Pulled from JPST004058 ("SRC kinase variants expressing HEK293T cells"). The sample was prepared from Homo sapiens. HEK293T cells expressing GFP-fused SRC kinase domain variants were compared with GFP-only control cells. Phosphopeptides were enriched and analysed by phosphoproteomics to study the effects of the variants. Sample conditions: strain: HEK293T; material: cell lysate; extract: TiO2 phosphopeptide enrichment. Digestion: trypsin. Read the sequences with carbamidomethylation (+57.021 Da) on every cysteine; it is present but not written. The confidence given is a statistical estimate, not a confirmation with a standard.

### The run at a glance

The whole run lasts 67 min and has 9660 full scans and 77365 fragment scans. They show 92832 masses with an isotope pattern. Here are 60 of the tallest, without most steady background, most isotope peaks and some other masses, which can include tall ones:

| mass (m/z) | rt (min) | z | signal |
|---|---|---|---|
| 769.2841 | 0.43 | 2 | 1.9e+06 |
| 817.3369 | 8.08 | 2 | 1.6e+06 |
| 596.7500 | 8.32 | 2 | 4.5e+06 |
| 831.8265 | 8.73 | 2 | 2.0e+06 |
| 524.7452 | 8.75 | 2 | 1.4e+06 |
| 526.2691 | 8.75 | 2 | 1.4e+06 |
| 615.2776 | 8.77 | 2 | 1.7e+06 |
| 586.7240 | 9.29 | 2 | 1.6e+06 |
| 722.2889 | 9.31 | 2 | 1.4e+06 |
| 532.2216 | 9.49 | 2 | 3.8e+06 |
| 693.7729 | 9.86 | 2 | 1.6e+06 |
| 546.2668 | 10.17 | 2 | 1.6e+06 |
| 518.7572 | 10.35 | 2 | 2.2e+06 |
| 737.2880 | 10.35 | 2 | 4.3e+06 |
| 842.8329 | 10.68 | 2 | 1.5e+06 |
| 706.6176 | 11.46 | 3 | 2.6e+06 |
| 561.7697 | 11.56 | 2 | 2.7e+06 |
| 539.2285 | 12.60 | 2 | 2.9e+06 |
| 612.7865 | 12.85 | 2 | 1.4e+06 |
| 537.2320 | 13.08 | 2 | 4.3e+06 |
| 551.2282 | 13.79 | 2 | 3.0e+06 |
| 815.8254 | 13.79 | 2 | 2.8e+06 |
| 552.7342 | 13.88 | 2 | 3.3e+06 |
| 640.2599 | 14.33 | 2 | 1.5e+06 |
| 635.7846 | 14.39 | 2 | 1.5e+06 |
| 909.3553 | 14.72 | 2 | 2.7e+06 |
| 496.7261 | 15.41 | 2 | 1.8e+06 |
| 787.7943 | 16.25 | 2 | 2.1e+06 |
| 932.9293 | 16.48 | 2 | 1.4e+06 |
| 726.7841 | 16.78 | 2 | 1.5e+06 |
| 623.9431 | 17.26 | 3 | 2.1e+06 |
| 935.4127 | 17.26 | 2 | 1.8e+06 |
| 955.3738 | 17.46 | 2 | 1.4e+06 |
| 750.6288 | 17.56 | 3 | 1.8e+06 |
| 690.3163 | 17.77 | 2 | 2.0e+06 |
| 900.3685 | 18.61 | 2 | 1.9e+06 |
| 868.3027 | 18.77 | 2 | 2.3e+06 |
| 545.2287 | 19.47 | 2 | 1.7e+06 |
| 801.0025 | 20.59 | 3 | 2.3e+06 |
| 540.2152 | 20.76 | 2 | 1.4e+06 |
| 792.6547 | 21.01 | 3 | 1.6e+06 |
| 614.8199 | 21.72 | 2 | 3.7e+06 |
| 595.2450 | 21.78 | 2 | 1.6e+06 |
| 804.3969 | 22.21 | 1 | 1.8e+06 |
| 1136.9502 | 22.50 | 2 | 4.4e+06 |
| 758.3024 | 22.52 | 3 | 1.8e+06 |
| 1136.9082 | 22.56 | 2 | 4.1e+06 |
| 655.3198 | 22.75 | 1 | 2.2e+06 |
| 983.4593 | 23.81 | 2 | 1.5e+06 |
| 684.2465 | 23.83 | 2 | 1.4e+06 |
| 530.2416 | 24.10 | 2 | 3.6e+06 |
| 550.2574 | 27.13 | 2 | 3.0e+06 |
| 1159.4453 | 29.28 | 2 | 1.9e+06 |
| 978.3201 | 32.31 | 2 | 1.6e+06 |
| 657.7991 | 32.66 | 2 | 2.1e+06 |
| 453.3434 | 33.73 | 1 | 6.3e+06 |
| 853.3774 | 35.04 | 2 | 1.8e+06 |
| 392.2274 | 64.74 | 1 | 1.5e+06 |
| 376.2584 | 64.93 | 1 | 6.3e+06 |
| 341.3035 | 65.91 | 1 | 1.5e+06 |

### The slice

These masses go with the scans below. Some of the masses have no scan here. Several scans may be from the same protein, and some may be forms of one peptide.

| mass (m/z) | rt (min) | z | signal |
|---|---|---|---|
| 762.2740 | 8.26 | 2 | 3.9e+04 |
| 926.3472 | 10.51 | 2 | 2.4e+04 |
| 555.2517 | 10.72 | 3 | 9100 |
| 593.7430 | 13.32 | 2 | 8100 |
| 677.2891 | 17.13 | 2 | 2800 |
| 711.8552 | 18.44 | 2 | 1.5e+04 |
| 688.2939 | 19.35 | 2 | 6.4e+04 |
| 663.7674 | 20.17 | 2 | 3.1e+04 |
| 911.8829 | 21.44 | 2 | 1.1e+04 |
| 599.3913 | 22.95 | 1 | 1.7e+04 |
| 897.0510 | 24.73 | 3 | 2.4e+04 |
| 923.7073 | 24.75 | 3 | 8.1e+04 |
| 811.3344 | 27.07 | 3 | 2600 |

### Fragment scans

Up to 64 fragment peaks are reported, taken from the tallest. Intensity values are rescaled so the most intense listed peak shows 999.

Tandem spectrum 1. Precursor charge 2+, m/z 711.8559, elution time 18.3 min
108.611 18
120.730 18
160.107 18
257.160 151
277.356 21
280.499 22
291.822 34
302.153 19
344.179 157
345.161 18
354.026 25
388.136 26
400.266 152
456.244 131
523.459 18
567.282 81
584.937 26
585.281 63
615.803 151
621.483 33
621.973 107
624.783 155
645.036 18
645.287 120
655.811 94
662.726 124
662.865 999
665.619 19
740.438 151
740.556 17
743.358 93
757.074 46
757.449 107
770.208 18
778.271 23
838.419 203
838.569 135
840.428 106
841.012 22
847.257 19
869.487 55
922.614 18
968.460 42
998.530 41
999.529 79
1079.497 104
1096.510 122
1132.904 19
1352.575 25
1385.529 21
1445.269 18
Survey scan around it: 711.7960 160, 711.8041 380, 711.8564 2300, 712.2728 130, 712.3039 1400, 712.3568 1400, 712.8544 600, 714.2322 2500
Call: LAAAEETAVS(ph)PRK (confidence 85%); alternatively something else (confidence 15%)
Annotated peaks: y(3) 400.27, b(5) 456.24, b(6)-H2O 567.28, b(6) 585.28, precursor-H3PO4++ 662.87, y(7)-H3PO4 740.44, y(7) 838.42, y(8)-H3PO4 869.49, y(9)-H3PO4 998.53, y(9) 1096.51

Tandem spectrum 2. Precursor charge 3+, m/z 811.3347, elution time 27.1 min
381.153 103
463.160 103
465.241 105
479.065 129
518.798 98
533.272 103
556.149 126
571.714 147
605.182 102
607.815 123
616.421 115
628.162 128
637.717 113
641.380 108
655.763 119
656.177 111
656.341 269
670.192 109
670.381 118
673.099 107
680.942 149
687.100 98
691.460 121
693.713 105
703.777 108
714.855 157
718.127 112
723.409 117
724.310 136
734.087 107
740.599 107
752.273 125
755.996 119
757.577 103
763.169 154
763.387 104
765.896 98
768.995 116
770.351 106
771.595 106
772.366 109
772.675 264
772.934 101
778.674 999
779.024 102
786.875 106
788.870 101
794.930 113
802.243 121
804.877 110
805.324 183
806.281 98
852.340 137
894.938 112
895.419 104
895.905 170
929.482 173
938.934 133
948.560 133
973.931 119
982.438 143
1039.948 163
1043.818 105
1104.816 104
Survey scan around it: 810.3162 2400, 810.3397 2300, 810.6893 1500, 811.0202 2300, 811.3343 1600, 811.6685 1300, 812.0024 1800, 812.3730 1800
Call: S(ph)WDSSS(ph)PVDRPEPEAASPTTR (confidence 75%); alternatively SWDS(ph)SS(ph)PVDRPEPEAASPTTR (confidence 10%); alternatively something else (confidence 15%)
These differ only in where the modification sits.
Annotated peaks, assuming the first: y(9)++ 465.24, b(4) 556.15, y(12)++ 656.34, b(12)++ 752.27, y(14)++ 763.39, precursor-H3PO4+++ 778.67, precursor-H2O+++ 805.32, y(16)++ 895.42, y(9) 929.48, y(17)++ 938.93, y(18)-NH3++ 973.93, y(18)++ 982.44, y(19)++ 1039.95

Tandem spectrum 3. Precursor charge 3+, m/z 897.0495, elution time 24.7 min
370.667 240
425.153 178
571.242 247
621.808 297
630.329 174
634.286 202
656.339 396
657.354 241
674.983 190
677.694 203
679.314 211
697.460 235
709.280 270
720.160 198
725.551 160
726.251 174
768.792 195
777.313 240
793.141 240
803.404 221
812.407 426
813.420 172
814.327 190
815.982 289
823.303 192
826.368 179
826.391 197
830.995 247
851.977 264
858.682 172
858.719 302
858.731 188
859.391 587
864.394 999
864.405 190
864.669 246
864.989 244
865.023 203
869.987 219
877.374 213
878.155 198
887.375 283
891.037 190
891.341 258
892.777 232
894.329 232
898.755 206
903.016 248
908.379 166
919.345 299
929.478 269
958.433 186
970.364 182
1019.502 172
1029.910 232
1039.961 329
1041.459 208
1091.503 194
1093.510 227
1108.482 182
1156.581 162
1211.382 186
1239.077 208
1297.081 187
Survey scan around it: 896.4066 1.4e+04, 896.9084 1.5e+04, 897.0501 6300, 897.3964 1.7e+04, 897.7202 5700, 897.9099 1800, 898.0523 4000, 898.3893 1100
Call: TRS(ph)WDSSS(ph)PVDRPEPEAASPTTR (confidence 15%); alternatively T(ph)RSWDSSS(ph)PVDRPEPEAASPTTR (confidence 10%); alternatively TRS(ph)WDSS(ph)SPVDRPEPEAASPTTR (confidence 5%); alternatively TRS(ph)WDS(ph)SSPVDRPEPEAASPTTR (confidence 5%); alternatively something else (confidence 65%)
These differ only in where the modification sits.
Annotated peaks, assuming the first: b(3) 425.15, y(12)++ 656.34, b(5) 726.25, y(15)-NH3++ 803.40, precursor-H3PO4+++ 864.39, precursor-H2O+++ 891.04, y(9) 929.48, y(19)++ 1039.96

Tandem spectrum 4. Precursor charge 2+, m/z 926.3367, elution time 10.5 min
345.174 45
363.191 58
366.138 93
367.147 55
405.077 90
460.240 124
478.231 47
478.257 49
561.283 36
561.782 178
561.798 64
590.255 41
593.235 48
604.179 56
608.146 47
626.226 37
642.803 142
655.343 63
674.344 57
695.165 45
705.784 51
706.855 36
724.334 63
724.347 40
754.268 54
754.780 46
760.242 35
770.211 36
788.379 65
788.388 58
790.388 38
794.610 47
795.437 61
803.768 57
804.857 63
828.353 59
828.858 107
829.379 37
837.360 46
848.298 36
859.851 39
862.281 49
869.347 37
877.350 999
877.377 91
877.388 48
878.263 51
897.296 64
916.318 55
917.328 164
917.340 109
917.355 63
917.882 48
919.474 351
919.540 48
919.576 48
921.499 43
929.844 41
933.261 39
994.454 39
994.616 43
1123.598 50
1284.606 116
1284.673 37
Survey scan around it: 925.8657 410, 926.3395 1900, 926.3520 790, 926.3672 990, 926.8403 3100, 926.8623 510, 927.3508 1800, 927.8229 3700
Call: SAGESKLDS(ph)HS(ph)DDDTK (confidence 60%); alternatively SAGESKLDS(ph)HSDDDT(ph)K (confidence 15%); alternatively SAGES(ph)KLDSHS(ph)DDDTK (confidence 5%); alternatively something else (confidence 20%)
These differ only in where the modification sits.
Annotated peaks, assuming the first: y(3)-H2O 345.17, y(3) 363.19, y(5) 593.24, b(7)-H2O 655.34, y(12)++ 754.27, y(6) 760.24, b(8) 788.38, precursor-H3PO4++ 877.35, y(7) 897.30, precursor-H2O++ 917.33, b(10)-H3PO4 994.45

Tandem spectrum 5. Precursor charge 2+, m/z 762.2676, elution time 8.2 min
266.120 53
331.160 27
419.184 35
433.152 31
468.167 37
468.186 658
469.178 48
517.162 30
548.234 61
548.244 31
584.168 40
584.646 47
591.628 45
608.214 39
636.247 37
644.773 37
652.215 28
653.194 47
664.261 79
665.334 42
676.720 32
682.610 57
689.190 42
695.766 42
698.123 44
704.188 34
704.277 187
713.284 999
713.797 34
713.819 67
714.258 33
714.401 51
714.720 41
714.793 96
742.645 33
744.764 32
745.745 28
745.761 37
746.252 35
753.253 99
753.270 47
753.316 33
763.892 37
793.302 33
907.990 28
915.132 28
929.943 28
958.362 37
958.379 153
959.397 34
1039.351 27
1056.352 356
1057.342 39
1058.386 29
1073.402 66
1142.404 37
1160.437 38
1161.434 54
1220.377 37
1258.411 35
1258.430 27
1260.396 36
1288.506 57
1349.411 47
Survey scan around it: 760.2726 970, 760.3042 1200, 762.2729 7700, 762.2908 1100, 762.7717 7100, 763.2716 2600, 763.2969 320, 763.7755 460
Call: HQSDPS(ph)EDEDER (confidence 99%)
Annotated peaks: b(2) 266.12, y(3) 419.18, b(4) 468.19, y(4) 548.23, precursor-H3PO4++ 713.28, precursor-H2O++ 753.27, y(8)-H3PO4 958.38, y(8) 1056.35, y(9)-H3PO4 1073.40, y(10)-H3PO4 1160.44, y(10)-H3PO4 isotope 1161.43, b(10) 1220.38, y(10) 1258.41, y(11)-H3PO4 1288.51, b(11) 1349.41

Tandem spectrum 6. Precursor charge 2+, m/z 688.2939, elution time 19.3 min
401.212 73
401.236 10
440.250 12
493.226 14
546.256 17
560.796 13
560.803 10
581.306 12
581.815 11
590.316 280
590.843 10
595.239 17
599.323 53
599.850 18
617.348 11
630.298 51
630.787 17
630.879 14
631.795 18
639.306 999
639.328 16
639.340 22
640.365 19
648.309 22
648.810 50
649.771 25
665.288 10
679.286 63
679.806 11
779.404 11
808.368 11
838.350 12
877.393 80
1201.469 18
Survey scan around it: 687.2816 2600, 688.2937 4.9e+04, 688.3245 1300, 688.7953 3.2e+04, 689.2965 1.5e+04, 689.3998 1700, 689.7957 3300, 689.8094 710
Call: SVAS(ph)LNRS(ph)PER (confidence 95%); alternatively S(ph)VASLNRS(ph)PER (confidence 5%)
These differ only in where the modification sits.
Annotated peaks, assuming the first: y(3) 401.21, b(5)-H3PO4 440.25, y(9)-H3PO4++ 546.26, y(9)++ 595.24, precursor-H3PO4++ 639.31, precursor-H2O++ 679.29, b(7) 808.37, y(6) 838.35, b(8)-H3PO4 877.39, b(10) 1201.47

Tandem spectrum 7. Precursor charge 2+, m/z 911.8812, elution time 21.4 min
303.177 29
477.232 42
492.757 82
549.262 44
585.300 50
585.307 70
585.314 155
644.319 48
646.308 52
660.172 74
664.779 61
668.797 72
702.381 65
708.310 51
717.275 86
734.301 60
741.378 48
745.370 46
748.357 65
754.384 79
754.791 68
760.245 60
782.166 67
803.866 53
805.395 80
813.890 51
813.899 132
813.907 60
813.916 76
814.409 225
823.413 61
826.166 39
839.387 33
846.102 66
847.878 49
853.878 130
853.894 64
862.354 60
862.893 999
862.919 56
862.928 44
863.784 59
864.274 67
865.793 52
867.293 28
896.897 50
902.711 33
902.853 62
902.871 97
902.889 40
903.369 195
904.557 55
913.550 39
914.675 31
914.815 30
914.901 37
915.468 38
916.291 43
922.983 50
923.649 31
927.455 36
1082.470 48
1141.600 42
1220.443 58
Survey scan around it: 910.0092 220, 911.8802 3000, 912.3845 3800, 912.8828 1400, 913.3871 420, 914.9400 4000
Call: FLESPS(ph)RSSS(ph)PANQR (confidence 35%); alternatively FLESPS(ph)RS(ph)SSPANQR (confidence 10%); alternatively FLES(ph)PSRSSS(ph)PANQR (confidence 10%); alternatively FLESPSRS(ph)SS(ph)PANQR (confidence 10%); alternatively something else (confidence 35%)
These differ only in where the modification sits.
Annotated peaks, assuming the first: y(2) 303.18, b(4) 477.23, y(5) 585.31, y(12)++ 717.28, y(6)-H2O 734.30, precursor-H3PO4++ 862.89, precursor-H2O++ 902.87, precursor-NH3++ 903.37, y(9) 1082.47, b(10)-H2O 1220.44

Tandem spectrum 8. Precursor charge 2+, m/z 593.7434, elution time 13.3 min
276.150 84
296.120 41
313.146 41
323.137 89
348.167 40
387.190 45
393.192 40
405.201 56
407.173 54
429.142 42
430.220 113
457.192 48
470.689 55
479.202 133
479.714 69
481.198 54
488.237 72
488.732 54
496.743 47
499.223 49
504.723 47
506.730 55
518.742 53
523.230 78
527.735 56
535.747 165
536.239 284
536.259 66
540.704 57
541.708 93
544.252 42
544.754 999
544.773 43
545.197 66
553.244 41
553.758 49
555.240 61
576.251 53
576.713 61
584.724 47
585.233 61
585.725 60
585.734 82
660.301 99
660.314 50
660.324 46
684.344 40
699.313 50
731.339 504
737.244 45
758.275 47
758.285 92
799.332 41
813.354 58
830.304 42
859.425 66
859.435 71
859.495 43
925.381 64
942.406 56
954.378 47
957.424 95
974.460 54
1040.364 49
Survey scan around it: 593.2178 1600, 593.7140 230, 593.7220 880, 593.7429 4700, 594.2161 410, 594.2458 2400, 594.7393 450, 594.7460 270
Call: NDKAS(ph)WEEK (confidence 99%)
Annotated peaks: y(2) 276.15, y(3)-H2O 387.19, y(3) 405.20, b(7)-H3PO4++ 407.17, y(7)-H3PO4++ 430.22, y(7)-NH3++ 470.69, y(7)++ 479.20, precursor-H3PO4++ 544.75, precursor-NH3++ 585.23, precursor-NH3++ isotope 585.73, y(5)-H3PO4 660.30, y(6)-H3PO4 731.34, y(5) 758.28, b(7)-H3PO4 813.35, y(7)-H3PO4 859.44, b(8)-H3PO4 942.41, y(7) 957.42, y(8)-H3PO4 974.46, b(8) 1040.36

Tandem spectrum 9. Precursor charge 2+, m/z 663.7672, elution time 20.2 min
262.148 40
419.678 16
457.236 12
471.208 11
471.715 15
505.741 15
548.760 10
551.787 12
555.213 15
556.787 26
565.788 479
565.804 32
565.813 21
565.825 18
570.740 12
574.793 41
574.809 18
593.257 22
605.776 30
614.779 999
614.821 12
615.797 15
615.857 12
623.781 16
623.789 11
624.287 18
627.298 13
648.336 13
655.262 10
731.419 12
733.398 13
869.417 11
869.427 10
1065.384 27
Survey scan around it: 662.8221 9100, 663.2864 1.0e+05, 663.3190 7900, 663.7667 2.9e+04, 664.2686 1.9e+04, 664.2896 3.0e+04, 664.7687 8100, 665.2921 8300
Call: AFS(ph)RGGS(ph)LESR (confidence 85%); alternatively something else (confidence 15%)
Annotated peaks: y(2) 262.15, b(8)-H3PO4++ 419.68, y(8)++ 471.21, precursor-H3PO4++ 614.78, precursor-NH3++ 655.26, b(9) 1065.38

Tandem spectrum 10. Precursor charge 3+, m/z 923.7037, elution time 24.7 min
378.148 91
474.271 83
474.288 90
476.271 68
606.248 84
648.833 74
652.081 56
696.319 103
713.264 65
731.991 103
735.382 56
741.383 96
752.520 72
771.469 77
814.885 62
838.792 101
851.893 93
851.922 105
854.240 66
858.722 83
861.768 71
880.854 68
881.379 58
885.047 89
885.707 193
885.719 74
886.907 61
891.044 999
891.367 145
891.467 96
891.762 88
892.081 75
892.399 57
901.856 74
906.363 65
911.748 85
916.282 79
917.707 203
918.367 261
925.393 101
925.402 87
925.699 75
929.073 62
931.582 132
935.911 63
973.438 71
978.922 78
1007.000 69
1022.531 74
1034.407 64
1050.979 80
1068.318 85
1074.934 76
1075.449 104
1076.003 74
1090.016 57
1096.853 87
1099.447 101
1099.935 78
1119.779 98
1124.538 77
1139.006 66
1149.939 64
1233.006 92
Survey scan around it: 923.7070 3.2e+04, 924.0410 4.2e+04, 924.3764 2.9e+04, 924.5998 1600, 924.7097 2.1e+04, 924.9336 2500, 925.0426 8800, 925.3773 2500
Call: TRS(ph)WDSSS(ph)PVDRPEPEAAS(ph)PTTR (confidence 25%); alternatively T(ph)RSWDSSS(ph)PVDRPEPEAAS(ph)PTTR (confidence 5%); alternatively TRSWDS(ph)SS(ph)PVDRPEPEAAS(ph)PTTR (confidence 5%); alternatively TRS(ph)WDSS(ph)SPVDRPEPEAAS(ph)PTTR (confidence 5%); alternatively something else (confidence 60%)
These differ only in where the modification sits.
Annotated peaks, assuming the first: y(4) 474.27, y(12)++ 696.32, y(15)++ 851.89, b(14)++ 880.85, precursor-H3PO4+++ 891.04, precursor-H2O+++ 917.71, y(18)-H3PO4++ 973.44, y(17)++ 978.92, b(19)-H3PO4++ 1099.45

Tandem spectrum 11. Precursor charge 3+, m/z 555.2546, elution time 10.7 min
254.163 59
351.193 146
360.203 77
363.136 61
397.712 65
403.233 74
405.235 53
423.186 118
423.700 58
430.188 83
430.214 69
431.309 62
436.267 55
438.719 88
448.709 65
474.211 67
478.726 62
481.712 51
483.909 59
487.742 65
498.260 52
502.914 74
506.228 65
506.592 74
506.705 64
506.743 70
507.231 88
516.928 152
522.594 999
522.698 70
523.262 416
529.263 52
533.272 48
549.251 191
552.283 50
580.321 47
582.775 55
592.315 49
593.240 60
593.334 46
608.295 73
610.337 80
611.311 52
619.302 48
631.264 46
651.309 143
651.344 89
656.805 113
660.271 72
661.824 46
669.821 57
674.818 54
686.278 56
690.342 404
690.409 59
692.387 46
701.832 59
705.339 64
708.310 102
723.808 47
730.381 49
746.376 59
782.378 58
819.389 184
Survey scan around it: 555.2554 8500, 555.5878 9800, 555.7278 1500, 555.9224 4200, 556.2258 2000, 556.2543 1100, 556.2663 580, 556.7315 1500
Call: RPLS(ph)SSHEASEGQAK (confidence 55%); alternatively RPLSS(ph)SHEASEGQAK (confidence 20%); alternatively RPLSSS(ph)HEASEGQAK (confidence 20%)
These differ only in where the modification sits.
Annotated peaks, assuming the first: b(2) 254.16, y(4) 403.23, b(7)++ 423.19, b(4)-H3PO4 436.27, b(8)-H3PO4++ 438.72, y(9)++ 478.73, precursor-H3PO4+++ 522.59, precursor-H2O+++ 549.25, b(6)-H3PO4 610.34, y(6) 619.30, b(11)++ 631.26, y(13)-H3PO4++ 656.81, b(13)-H3PO4++ 674.82, y(7) 690.34, y(14)-H3PO4++ 705.34, b(6) 708.31, b(13)++ 723.81, y(8) 819.39

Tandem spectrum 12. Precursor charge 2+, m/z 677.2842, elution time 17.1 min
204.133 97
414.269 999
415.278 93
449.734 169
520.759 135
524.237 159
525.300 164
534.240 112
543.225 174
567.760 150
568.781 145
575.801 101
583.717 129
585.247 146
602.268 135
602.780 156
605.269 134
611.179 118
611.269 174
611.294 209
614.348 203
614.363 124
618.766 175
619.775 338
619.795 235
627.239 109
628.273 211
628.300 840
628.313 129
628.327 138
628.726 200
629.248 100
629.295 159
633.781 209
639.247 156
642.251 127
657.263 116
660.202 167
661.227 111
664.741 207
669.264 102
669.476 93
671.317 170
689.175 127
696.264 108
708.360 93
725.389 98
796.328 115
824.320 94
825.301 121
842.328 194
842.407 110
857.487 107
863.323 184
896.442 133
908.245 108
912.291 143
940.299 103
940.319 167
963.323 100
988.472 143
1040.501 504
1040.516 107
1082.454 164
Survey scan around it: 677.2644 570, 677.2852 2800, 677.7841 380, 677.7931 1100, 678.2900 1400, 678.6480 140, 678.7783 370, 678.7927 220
Call: SQGS(ph)GNEAEPLGK (confidence 85%); alternatively something else (confidence 15%)
Annotated peaks: y(2) 204.13, y(4) 414.27, y(5)-H2O 525.30, b(6) 611.18, y(6) 614.35, precursor-H3PO4++ 628.30, b(7)-H3PO4 642.25, b(9)-H3PO4 842.33, y(9)-H2O 896.44, b(9) 940.30, y(11)-H3PO4 1040.50

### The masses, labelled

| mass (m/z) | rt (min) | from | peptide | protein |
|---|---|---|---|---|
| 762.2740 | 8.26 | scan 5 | HQSDPS(ph)EDEDER | SGK3 |
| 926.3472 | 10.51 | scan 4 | SAGESKLDS(ph)HS(ph)DDDTK (uncertain) | CEP350, if the peptide is right |
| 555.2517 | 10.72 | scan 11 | RPLS(ph)SSHEASEGQAK (site uncertain) | PHACTR4 |
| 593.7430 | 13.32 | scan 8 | NDKAS(ph)WEEK | PTPN13 |
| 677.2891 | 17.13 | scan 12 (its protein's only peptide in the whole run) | SQGS(ph)GNEAEPLGK | SPATS2L (rests on one peptide) |
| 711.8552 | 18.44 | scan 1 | LAAAEETAVS(ph)PRK | PAXX |
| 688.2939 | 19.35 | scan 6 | SVAS(ph)LNRS(ph)PER (site uncertain) | PTPN13 |
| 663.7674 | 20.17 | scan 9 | AFS(ph)RGGS(ph)LESR | PROSER2 |
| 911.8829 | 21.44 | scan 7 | FLESPS(ph)RSSS(ph)PANQR (only a guess) | YEATS2, if the peptide is right |
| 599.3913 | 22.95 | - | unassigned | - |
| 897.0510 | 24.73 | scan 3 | TRS(ph)WDSSS(ph)PVDRPEPEAASPTTR (only a guess) | ZC3HC1, if the peptide is right |
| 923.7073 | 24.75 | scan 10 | TRS(ph)WDSSS(ph)PVDRPEPEAAS(ph)PTTR (only a guess) | ZC3HC1, if the peptide is right |
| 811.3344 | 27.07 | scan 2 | S(ph)WDSSS(ph)PVDRPEPEAASPTTR (site uncertain) | ZC3HC1 |

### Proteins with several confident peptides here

- Scans 6 and 8: 2 peptides of Tyrosine-protein phosphatase non-receptor type 13 (PTPN13, Q12923). These scans cover residues 954-962 and 1026-1036 of its 2485 residues.